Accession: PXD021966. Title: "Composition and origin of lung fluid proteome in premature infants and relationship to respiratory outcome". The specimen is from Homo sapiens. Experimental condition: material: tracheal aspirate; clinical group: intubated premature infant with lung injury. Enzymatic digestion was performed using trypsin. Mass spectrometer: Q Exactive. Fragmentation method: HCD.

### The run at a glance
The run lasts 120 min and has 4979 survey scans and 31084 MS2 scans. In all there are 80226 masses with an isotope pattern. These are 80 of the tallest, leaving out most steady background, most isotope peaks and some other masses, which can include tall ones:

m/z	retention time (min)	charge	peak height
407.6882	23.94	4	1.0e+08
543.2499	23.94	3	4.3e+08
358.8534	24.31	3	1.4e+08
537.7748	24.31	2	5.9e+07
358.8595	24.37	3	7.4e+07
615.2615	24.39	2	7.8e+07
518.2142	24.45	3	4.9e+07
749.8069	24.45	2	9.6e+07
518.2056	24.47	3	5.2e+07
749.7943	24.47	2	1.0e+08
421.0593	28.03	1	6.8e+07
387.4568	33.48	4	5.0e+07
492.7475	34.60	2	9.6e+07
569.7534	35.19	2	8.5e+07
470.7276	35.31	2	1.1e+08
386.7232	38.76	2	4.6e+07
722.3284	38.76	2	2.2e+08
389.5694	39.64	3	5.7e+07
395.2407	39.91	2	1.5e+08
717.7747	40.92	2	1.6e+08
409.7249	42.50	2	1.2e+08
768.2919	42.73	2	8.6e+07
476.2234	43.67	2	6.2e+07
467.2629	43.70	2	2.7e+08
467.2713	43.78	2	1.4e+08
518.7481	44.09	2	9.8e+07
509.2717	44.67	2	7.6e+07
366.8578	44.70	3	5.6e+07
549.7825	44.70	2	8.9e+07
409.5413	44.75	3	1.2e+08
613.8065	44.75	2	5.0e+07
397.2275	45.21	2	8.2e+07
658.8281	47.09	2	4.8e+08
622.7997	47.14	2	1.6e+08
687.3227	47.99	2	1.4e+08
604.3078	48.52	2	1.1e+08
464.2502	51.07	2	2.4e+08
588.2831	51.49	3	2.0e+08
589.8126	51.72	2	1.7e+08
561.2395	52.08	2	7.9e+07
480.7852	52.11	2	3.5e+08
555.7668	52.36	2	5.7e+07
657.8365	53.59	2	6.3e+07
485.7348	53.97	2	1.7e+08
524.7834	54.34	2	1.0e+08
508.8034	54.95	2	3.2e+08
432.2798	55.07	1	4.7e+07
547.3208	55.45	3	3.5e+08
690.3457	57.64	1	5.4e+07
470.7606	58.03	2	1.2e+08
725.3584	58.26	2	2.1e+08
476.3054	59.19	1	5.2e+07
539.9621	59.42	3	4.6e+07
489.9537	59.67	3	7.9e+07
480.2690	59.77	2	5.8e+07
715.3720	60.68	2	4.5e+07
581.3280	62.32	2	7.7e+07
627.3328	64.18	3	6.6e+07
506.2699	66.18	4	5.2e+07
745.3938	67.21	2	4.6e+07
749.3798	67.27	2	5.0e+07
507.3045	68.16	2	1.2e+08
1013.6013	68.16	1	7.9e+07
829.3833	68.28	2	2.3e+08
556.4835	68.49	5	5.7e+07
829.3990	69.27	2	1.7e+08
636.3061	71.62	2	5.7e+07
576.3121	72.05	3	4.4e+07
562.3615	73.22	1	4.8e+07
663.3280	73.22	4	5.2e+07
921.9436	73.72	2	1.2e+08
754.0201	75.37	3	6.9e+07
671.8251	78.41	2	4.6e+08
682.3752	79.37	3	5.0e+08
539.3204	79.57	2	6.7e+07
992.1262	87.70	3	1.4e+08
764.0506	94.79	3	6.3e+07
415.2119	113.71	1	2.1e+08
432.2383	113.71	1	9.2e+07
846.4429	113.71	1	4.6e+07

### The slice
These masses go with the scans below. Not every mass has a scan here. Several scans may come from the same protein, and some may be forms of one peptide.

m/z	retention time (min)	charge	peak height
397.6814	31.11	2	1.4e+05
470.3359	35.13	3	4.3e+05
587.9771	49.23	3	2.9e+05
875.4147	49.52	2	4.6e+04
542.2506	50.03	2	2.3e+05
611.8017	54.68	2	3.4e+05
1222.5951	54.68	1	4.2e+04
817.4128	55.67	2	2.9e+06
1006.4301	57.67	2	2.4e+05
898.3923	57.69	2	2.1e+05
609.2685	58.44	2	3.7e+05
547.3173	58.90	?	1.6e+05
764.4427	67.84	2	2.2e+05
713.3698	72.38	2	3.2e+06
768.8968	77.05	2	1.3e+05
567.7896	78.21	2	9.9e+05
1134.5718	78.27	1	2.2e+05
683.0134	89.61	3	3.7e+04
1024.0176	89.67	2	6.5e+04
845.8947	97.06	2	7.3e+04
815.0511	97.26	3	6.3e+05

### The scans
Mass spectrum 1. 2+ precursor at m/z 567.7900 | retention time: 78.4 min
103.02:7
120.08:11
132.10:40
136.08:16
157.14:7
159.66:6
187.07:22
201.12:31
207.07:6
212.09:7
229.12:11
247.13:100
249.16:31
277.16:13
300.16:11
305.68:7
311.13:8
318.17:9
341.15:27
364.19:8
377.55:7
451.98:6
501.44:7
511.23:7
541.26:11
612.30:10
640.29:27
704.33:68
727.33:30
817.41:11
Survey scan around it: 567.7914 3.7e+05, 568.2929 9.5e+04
Fragment ions: 132.10: y1 +L | 247.13: y2 +D | 318.17: y3 +A | 277.16: b2 +YI | 364.19: b3 +S | 704.33: b6 +PDQ | 817.41: b7 +L | 229.12: y2-H2O | 300.16: y3-H2O | 249.16: a2 | 187.07: internal-AD | 201.12: internal-IS | 341.15: internal-PDQ | 640.29: internal-PDQLAD | 136.08: imm Y
Ranking:
1. YISPDQLADL | 99%
From: Alpha-enolase (ENO1, P06733)

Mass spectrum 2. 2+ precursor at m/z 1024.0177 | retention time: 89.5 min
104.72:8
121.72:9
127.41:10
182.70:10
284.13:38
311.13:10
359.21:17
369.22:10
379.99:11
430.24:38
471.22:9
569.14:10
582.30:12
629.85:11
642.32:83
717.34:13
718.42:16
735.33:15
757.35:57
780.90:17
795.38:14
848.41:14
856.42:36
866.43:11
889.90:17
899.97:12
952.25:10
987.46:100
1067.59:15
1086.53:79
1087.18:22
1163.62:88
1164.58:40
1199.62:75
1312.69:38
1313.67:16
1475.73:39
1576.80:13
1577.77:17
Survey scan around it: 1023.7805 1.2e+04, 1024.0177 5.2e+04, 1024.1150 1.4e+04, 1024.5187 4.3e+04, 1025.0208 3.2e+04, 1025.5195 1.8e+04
Fragment ions: 359.21: y3 +PSR | 430.24: y4 +A | 642.32: y6 +PD | 757.35: y7 +D | 856.42: y8 +V | 987.46: y9 +M | 1086.53: y10 +V | 1199.62: y11 +L | 1312.69: y12 +I | 1576.80: y14 +TY | 471.22: b6 | 735.33: b8 +TY | 848.41: b9 +I | 284.13: internal-PDA
Ranking:
1. GAVDGATYILVMVDPDAPSR | 99%
From: Phosphatidylethanolamine-binding protein 4 (PEBP4, Q96S96)

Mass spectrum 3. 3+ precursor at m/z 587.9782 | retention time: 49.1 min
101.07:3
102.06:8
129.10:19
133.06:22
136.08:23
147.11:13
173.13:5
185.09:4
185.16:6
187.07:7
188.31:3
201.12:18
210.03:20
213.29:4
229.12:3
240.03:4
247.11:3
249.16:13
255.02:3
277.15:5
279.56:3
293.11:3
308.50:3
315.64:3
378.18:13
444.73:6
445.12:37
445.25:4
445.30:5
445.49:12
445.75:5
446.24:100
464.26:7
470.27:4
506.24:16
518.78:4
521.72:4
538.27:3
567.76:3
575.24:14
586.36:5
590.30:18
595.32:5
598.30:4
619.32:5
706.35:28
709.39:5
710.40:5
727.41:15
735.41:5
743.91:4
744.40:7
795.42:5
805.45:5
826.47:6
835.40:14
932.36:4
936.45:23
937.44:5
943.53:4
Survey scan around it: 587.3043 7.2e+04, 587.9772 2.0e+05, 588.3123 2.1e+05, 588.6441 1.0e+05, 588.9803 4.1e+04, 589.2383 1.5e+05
Fragment ions: 147.11: y1 +K | 378.18: y3 +AC(+57.02) | 506.24: y4 +Q | 619.32: y5 +I | 706.35: y6 +S | 835.40: y7 +E | 936.45: y8 +T | 470.27: b4 | 727.41: b7 +IGS | 826.47: b8 +V | 464.26: b9²⁺ +T | 129.10: y1-H2O | 709.39: b7-H2O | 101.07: imm Q | 102.06: imm E
Ranking:
1. KVNQIGSVTESIQAC(+57.02)K | 50%
2. KVNQIGSVTESLQAC(+57.02)K | 50%
From: Alpha-enolase (ENO1, P06733) (or a close relative)

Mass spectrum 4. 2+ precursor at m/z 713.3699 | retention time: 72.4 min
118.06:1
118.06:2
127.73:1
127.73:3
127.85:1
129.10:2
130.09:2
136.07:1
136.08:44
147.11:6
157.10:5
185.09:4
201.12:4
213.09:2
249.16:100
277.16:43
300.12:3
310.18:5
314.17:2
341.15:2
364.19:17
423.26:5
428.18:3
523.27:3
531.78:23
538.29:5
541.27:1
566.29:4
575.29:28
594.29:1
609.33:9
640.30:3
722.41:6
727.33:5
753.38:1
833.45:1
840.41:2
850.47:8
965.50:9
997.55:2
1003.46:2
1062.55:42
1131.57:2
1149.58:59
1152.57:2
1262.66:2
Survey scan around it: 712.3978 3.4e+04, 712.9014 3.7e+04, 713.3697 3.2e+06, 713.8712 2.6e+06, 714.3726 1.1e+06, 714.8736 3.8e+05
Against scan 1, this peptide measures about 291.16 Da heavier. Recurring here: scan 1's b2 and b3. Moved by the same mass: scan 1's y1 to 423.26 (y3 here), y2 to 538.29 (y4 here), y3 to 609.33 (y5 here).
Fragment ions: 147.11: y1 +K | 310.18: y2 +Y | 423.26: y3 +L | 538.29: y4 +D | 609.33: y5 +A | 722.41: y6 +L | 850.47: y7 +Q | 965.50: y8 +D | 1062.55: y9 +P | 531.78: y9²⁺ | 1149.58: y10 +S | 575.29: y10²⁺ | 1262.66: y11 +I | 277.16: b2 +YI | 364.19: b3 +S | 129.10: y1-H2O | 130.09: y1-NH3 | 833.45: y7-NH3 | 523.27: y9-NH3²⁺ | 1131.57: y10-H2O | 566.29: y10-H2O²⁺ | 249.16: a2 | 157.10: internal-SP-CO | 185.09: internal-SP | 201.12: internal-IS | 213.09: internal-PD | 300.12: internal-SPD | 341.15: internal-PDQ | 428.18: internal-SPDQ | 640.30: internal-PDQLAD | 136.08: imm Y
Ranking:
1. YISPDQLADLYK | 99%
From: Alpha-enolase (ENO1, P06733)

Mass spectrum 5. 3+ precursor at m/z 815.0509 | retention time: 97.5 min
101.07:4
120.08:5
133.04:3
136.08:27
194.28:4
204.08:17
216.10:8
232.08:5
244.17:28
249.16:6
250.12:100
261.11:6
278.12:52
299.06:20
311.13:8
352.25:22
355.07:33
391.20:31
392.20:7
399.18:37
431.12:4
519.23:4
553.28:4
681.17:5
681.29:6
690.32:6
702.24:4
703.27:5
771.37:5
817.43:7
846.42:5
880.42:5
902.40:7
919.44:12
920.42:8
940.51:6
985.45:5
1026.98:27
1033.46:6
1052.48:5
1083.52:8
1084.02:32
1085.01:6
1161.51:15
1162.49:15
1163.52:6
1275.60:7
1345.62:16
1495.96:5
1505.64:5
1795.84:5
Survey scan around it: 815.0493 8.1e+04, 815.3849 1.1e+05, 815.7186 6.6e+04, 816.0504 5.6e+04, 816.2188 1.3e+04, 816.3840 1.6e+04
Fragment ions: 244.17: y2 +PK | 771.37: y6 | 902.40: y7 +M | 1033.46: y8 +M | 1161.51: y9 +Q | 1345.62: y11 +AI | 919.44: y15²⁺ | 1026.98: y17²⁺ +SQ | 1083.52: y18²⁺ +I | 278.12: b2 +NY | 391.20: b3 +I | 985.45: b8 | 250.12: a2 | 216.10: internal-SQ | 101.07: imm Q | 136.08: imm Y
Ranking:
1. NYISQYSEIAIQMMMHMQPK | 99%
From: Prosaposin (PSAP, P07602)

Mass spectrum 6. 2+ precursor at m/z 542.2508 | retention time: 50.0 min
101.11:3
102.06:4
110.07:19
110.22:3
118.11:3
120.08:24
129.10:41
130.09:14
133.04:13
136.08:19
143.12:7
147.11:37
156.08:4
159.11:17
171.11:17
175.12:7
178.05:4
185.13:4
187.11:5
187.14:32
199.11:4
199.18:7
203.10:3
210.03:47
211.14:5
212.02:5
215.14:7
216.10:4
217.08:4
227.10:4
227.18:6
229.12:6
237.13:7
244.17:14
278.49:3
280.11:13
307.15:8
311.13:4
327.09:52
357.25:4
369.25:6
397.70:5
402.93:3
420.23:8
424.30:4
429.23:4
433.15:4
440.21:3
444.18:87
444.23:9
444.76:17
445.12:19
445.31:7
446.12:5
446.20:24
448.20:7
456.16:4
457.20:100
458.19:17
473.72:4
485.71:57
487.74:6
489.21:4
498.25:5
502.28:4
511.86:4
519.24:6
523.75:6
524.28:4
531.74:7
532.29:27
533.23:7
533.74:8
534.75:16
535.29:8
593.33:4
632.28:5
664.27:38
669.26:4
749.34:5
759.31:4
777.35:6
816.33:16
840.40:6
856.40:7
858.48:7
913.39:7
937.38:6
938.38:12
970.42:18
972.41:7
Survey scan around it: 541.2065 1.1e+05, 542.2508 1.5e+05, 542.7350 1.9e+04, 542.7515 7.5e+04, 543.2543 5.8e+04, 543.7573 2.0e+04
Fragment ions: 147.11: y1 +K | 307.15: y2 +C(+57.02) | 420.23: y3 +I | 759.31: y6 +MAD(+21.98) | 816.33: y7 +G | 913.39: y8 +P | 457.20: y8²⁺ | 970.42: y9 +G | 485.71: y9²⁺ | 171.11: b2 +LG | 664.27: b7 | 777.35: b8 +I | 937.38: b9 +C(+57.02) | 129.10: y1-H2O | 130.09: y1-NH3 | 448.20: y8-H2O²⁺ | 143.12: a2 | 533.74: prec-NH3²⁺ | 101.11: imm K | 133.04: imm C(cam)
Ranking:
1. LGPGMADIC(+57.02)K and a sodium ion in place of a proton (+21.982 Da), position not fixed by the fragments | 90%
From: Prosaposin (PSAP, P07602)

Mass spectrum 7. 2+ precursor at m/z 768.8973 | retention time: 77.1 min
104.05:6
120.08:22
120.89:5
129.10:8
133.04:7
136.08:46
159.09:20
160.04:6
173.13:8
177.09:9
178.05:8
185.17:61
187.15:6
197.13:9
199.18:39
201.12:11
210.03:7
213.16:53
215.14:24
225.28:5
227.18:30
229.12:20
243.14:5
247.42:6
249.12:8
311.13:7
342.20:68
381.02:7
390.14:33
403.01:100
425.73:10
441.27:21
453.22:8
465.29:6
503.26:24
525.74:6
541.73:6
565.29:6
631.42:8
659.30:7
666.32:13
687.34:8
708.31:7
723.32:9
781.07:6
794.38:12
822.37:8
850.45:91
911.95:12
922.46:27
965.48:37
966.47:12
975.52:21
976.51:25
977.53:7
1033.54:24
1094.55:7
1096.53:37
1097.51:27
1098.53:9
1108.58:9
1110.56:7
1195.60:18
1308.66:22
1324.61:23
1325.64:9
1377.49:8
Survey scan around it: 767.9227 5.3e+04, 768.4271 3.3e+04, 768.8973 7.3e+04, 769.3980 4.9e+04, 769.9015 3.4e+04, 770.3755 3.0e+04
Fragment ions: 850.45: y7 | 425.73: y7²⁺ | 965.48: y8 +D | 1096.53: y9 +M | 1195.60: y10 +V | 213.16: b2 +LV | 342.20: b3 +E | 441.27: b4 +V | 687.34: b6 +MD | 129.10: y1-H2O | 185.17: a2 | 104.05: imm M | 120.08: imm F | 133.04: imm C(cam)
Ranking:
1. LVEVMDPSFVC(+57.02)LK | 85%
From: Prosaposin (PSAP, P07602)

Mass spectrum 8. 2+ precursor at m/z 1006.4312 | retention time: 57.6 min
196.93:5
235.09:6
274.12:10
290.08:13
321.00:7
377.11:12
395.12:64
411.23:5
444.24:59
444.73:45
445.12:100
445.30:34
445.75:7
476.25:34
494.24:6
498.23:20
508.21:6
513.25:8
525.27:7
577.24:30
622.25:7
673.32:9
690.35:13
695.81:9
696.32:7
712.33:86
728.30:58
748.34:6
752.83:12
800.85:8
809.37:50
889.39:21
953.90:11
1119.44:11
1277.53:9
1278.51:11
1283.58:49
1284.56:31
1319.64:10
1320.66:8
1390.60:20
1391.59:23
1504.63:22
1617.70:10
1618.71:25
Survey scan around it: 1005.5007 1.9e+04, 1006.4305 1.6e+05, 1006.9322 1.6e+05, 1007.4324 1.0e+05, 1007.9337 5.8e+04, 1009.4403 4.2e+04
Fragment ions: 235.09: y2 +ES | 395.12: y3 +C(+57.02) | 508.21: y4 +L | 622.25: y5 +N | 577.24: b5 | 1119.44: b10 | 1277.53: b12 +SA | 1390.60: b13 +L | 695.81: b13²⁺ | 1504.63: b14 +N | 752.83: b14²⁺ | 1617.70: b15 +L | 809.37: b15²⁺ | 889.39: b16²⁺ +C(+57.02) | 953.90: b17²⁺ +E | 377.11: y3-H2O | 800.85: b15-NH3²⁺
Ranking:
1. GEM(+15.99)SRPGEVC(+57.02)SALNLC(+57.02)ES | 85%
From: Prosaposin (PSAP, P07602)

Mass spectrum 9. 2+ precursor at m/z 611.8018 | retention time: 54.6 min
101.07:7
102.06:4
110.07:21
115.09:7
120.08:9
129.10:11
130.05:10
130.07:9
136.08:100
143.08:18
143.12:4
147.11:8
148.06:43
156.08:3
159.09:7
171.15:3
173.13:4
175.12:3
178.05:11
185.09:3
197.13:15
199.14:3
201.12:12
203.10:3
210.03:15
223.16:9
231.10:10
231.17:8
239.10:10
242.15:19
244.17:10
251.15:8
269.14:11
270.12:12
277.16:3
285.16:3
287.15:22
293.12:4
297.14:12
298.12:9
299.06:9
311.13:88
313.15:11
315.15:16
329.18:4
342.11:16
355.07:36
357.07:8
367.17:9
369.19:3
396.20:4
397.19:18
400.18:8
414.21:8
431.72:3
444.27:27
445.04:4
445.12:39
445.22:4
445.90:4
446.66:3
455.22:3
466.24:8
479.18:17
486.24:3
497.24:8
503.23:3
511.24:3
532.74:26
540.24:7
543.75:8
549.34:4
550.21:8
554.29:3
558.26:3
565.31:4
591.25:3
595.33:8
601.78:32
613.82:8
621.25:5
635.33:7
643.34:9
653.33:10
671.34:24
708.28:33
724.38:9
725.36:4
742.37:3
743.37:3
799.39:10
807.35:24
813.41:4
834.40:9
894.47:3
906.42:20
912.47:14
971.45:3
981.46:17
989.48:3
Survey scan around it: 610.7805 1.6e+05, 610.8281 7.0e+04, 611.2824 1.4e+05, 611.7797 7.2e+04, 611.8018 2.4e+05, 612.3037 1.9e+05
Fragment ions: 148.06: y1 +E | 311.13: y2 +Y | 981.46: y10 | 143.08: b2 +AA | 242.15: b3 +V | 554.29: b7 | 742.37: b9 +ST | 799.39: b10 +G | 912.47: b11 +I | 130.05: y1-H2O | 293.12: y2-H2O | 894.47: b11-H2O | 115.09: a2 | 313.15: internal-PSGA | 400.18: internal-PSGAS | 102.06: imm E | 136.08: imm Y
Ranking:
1. AAVPSGASTGIYE | 99%
From: Alpha-enolase (ENO1, P06733) (or a close relative)

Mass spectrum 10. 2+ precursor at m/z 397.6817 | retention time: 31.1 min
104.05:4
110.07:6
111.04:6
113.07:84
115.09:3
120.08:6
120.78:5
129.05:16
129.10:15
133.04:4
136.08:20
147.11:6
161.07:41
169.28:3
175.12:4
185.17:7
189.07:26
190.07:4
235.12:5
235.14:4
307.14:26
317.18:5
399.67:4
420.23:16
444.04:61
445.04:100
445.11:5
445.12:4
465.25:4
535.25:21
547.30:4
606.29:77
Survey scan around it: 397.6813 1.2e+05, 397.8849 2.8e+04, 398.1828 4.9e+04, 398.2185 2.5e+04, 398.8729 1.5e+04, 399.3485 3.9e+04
Against scan 6, this peptide measures about 289.14 Da lighter. Shared peaks include scan 6's y1, y2 and y3.
Fragment ions: 147.11: y1 +K | 307.14: y2 +C(+57.02) | 420.23: y3 +I | 535.25: y4 +D | 606.29: y5 +A | 189.07: b2 +GM | 129.10: y1-H2O | 161.07: a2 | 104.05: imm M | 133.04: imm C(cam)
Ranking:
1. GMADIC(+57.02)K | 99%
From: Prosaposin (PSAP, P07602)

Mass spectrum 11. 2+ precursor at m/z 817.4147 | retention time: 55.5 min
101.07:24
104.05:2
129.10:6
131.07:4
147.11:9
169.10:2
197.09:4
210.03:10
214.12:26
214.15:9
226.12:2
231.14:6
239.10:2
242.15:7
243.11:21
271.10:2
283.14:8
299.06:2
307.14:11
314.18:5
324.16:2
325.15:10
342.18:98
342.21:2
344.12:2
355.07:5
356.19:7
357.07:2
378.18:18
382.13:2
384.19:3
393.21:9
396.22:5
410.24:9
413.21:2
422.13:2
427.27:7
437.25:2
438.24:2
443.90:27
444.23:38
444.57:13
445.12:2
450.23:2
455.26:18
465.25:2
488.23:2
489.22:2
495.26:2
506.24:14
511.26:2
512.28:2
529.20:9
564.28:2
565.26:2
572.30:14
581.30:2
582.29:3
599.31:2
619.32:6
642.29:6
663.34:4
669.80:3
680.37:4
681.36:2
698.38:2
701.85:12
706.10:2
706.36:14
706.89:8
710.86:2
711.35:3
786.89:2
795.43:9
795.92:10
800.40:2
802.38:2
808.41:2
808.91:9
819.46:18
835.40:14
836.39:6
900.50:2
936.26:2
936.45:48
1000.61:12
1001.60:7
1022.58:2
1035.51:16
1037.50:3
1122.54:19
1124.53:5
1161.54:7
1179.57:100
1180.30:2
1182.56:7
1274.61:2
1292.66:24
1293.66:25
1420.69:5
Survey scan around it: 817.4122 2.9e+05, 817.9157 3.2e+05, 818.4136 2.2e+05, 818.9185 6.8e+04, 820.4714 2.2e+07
Fragment ions: 147.11: y1 +K | 307.14: y2 +C(+57.02) | 378.18: y3 +A | 506.24: y4 +Q | 619.32: y5 +L | 706.36: y6 +S | 835.40: y7 +E | 936.45: y8 +T | 1035.51: y9 +V | 1122.54: y10 +S | 1179.57: y11 +G | 1292.66: y12 +I | 1420.69: y13 +Q | 710.86: y13²⁺ | 214.12: b2 +VN | 342.18: b3 +Q | 455.26: b4 +I | 512.28: b5 +G | 698.38: b7 +SV | 129.10: y1-H2O | 488.23: y4-H2O | 489.22: y4-NH3 | 701.85: y13-H2O²⁺ | 197.09: b2-NH3 | 324.16: b3-H2O | 325.15: b3-NH3 | 437.25: b4-H2O | 438.24: b4-NH3 | 495.26: b5-NH3 | 581.30: b6-H2O | 582.29: b6-NH3 | 680.37: b7-H2O | 681.36: b7-NH3 | 314.18: a3 | 427.27: a4 | 808.41: prec-H2O²⁺ | 808.91: prec-NH3²⁺ | 214.15: internal-QI-CO | 242.15: internal-QI | 243.11: internal-NQ | 356.19: internal-NQI | 413.21: internal-NQIG | 101.07: imm Q | 1293.66: y12 isotope
Ranking:
1. VNQIGSVTESLQAC(+57.02)K | 85%
2. VNQIGSVTESIQAC(+57.02)K | 15%
From: Alpha-enolase (ENO1, P06733) (or a close relative)

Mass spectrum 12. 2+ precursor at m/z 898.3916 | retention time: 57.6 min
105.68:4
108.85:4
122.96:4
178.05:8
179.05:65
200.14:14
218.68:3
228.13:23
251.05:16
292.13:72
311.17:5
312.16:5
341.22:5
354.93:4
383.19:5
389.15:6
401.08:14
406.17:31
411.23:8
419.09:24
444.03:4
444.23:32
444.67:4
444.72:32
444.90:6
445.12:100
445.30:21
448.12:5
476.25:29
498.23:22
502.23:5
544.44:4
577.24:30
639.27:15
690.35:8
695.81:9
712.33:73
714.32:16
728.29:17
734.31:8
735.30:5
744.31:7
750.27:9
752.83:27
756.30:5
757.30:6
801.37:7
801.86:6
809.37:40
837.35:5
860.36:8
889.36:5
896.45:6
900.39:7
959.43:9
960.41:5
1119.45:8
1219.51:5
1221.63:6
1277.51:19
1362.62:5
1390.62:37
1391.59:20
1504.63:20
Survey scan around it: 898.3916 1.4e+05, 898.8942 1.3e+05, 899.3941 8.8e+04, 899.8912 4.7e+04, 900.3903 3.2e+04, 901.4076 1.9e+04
Compared with scan 8, this peptide measures about 216.08 Da lighter. The two peak together, so the shorter may have broken off the longer in the ion source. Recurring here: that scan's b5, b10, b12, b13, b13²⁺, b14, b14²⁺ and b15²⁺. Moved by the same mass: that scan's y3 to 179.05 (y1 here), y4 to 292.13 (y2 here), y5 to 406.17 (y3 here).
Fragment ions: 179.05: y1 +C(+57.02) | 292.13: y2 +L | 406.17: y3 +N | 837.35: y7 | 577.24: b5 | 860.36: b8 +PGE | 959.43: b9 +V | 1119.45: b10 +C(+57.02) | 1277.51: b12 +SA | 639.27: b12²⁺ | 1390.62: b13 +L | 695.81: b13²⁺ | 1504.63: b14 +N | 752.83: b14²⁺ | 809.37: b15²⁺ +L | 389.15: y3-NH3 | 502.23: y4-NH3 | 744.31: b14-NH3²⁺ | 1362.62: a13 | 341.22: internal-LNL
Ranking:
1. GEM(+15.99)SRPGEVC(+57.02)SALNLC(+57.02) | 95%
From: Prosaposin (PSAP, P07602)

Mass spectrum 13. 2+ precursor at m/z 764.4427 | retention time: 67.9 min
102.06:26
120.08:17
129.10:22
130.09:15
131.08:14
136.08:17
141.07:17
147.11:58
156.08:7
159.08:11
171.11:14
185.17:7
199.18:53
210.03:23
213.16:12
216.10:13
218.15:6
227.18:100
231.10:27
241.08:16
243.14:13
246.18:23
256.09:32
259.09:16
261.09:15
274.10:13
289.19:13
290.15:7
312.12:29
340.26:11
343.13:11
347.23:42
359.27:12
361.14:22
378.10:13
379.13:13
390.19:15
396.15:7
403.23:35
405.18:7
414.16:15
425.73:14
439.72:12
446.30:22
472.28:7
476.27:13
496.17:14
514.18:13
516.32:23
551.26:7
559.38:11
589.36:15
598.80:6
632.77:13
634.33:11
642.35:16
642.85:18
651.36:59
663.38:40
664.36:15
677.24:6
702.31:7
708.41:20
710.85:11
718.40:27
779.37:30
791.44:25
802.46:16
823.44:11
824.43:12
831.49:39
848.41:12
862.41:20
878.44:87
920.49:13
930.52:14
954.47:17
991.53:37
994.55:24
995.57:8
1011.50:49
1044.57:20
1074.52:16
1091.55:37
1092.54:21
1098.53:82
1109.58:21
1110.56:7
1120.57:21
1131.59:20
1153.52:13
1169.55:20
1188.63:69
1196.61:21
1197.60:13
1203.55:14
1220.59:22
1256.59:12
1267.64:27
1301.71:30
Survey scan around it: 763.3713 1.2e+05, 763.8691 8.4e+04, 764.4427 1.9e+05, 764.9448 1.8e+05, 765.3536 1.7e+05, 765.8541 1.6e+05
Fragment ions: 147.11: y1 +K | 347.23: y3 +SL | 446.30: y4 +V | 559.38: y5 +I | 802.46: y7 +NE | 930.52: y8 +Q | 1044.57: y9 +N | 1131.59: y10 +S | 1188.63: y11 +G | 1301.71: y12 +L | 651.36: y12²⁺ | 227.18: b2 +LL | 340.26: b3 +L | 129.10: y1-H2O | 130.09: y1-NH3 | 642.35: y12-H2O²⁺ | 642.85: y12-NH3²⁺ | 708.41: b7-H2O | 823.44: b8-NH3 | 199.18: a2 | 102.06: imm E
Ranking:
1. LLLGSNQNEIVSLK | 99%
From: Adhesion G-protein coupled receptor G6 (ADGRG6, Q86SQ4)

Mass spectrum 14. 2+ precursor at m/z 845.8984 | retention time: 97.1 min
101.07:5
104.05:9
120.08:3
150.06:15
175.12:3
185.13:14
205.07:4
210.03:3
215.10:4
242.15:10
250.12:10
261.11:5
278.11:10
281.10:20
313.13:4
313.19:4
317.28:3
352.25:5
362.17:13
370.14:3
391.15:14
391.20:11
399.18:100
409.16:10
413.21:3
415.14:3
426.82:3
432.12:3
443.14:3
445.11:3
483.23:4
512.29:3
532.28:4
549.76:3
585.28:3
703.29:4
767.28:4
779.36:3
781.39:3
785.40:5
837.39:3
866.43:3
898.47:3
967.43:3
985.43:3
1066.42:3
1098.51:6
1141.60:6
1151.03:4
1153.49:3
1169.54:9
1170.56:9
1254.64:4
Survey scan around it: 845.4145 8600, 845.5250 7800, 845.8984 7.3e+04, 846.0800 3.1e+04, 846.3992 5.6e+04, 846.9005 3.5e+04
Compared with scan 5, this peptide measures about 752.35 Da lighter. The peaks in common include scan 5's b2, b3 and b8. Moved by the same mass: that scan's y8 to 281.10 (y2 here), y9 to 409.16 (y3 here).
Fragment ions: 150.06: y1 +M | 281.10: y2 +M | 409.16: y3 +Q | 278.11: b2 +NY | 391.20: b3 +I | 985.43: b8 | 1098.51: b9 +I | 1169.54: b10 +A | 391.15: y3-H2O | 250.12: a2 | 313.19: internal-AIQ | 101.07: imm Q | 104.05: imm M
Ranking:
1. NYISQYSEIAIQMM | 99%
From: Prosaposin (PSAP, P07602)

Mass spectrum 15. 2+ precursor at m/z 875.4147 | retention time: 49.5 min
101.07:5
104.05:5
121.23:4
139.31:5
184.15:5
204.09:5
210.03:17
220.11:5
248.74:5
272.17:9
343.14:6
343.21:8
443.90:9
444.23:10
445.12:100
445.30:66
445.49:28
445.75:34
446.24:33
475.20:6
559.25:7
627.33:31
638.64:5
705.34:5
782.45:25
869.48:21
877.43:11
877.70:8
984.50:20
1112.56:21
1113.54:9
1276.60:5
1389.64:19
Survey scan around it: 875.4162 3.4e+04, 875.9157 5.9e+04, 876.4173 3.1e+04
Fragment ions: 272.17: y2 +PR | 343.21: y3 +A | 782.45: y7 | 869.48: y8 +S | 984.50: y9 +D | 1112.56: y10 +Q | 475.20: b4 | 343.14: b3-H2O | 101.07: imm Q | 104.05: imm M
Ranking:
1. MTQNYQDSPTLQAPR | 99%
From: Phosphatidylethanolamine-binding protein 4 (PEBP4, Q96S96)

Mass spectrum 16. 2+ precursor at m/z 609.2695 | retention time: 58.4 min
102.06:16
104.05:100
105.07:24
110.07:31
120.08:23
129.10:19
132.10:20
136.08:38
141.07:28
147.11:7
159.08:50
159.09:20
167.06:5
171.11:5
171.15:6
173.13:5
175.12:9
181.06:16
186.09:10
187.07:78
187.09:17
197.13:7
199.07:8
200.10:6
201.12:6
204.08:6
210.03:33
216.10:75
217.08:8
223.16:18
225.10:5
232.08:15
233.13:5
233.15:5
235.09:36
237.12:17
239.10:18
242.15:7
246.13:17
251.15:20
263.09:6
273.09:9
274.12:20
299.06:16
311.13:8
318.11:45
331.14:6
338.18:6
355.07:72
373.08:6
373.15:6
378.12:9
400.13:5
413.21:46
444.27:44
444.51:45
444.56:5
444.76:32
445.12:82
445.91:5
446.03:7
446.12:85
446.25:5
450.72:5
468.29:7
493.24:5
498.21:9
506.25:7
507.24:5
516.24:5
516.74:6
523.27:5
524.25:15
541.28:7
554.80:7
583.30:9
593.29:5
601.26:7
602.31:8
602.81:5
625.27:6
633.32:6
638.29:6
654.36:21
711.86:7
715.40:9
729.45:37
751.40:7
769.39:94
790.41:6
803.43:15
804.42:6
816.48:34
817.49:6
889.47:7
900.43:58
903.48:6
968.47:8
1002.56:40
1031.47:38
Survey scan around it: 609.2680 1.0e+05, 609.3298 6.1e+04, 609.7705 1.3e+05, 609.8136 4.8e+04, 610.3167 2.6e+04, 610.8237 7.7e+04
Fragment ions: 132.10: y1 +L | 413.21: y4 +HGS | 541.28: y5 +Q | 654.36: y6 +L | 769.39: y7 +D | 900.43: y8 +M | 450.72: y8²⁺ | 1031.47: y9 +M | 516.24: y9²⁺ | 187.07: b2 +GE | 318.11: b3 +M | 201.12: y2-H2O | 523.27: y5-H2O | 524.25: y5-NH3 | 159.08: a2 | 378.12: internal-MMD | 102.06: imm E | 104.05: imm M | 110.07: imm H | 516.74: y9²⁺ isotope
Ranking:
1. GEMMDLQHGSL | 99%
From: L-lactate dehydrogenase A chain (LDHA, P00338) (or a close relative)

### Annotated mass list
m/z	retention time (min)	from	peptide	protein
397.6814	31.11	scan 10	GMADIC(+57.02)K	PSAP
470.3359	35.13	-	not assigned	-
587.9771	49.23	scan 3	KVNQIGSVTESIQAC(+57.02)K (I or L uncertain)	ENO1 (or a close relative)
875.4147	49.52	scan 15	MTQNYQDSPTLQAPR	PEBP4
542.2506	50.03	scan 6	LGPGMADIC(+57.02)K with a sodium ion in place of a proton (+21.982 Da); the site is not settled	PSAP
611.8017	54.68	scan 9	AAVPSGASTGIYE	ENO1 (or a close relative)
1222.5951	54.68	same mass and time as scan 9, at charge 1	AAVPSGASTGIYE	ENO1 (or a close relative)
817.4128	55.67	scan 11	VNQIGSVTESLQAC(+57.02)K	ENO1 (or a close relative)
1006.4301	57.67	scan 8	GEM(+15.99)SRPGEVC(+57.02)SALNLC(+57.02)ES	PSAP
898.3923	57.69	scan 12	GEM(+15.99)SRPGEVC(+57.02)SALNLC(+57.02)	PSAP
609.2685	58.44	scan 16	GEMMDLQHGSL	LDHA (or a close relative)
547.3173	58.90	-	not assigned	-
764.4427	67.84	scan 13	LLLGSNQNEIVSLK	ADGRG6
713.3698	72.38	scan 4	YISPDQLADLYK	ENO1
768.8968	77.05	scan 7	LVEVMDPSFVC(+57.02)LK	PSAP
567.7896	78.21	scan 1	YISPDQLADL	ENO1
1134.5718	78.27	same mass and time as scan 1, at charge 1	YISPDQLADL	ENO1
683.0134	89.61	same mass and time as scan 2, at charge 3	GAVDGATYILVMVDPDAPSR	PEBP4
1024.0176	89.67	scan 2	GAVDGATYILVMVDPDAPSR	PEBP4
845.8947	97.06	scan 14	NYISQYSEIAIQMM	PSAP
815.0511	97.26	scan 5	NYISQYSEIAIQMMMHMQPK	PSAP

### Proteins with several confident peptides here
- Scans 1, 3, 4, 9 and 11: 5 peptides of Alpha-enolase (ENO1, P06733). These scans cover residues 33-45, 270-281 and 343-358 of its 434 residues. 3 of the peptides could also come from a close relative.
- Scans 2 and 15: 2 peptides of Phosphatidylethanolamine-binding protein 4 (PEBP4, Q96S96). These scans cover residues 83-102 and 196-210 of its 227 residues.
- Scans 5, 6, 7, 8, 10, 12 and 14: 7 peptides of Prosaposin (PSAP, P07602). These scans cover residues 123-140, 233-262 and 466-478 of its 524 residues.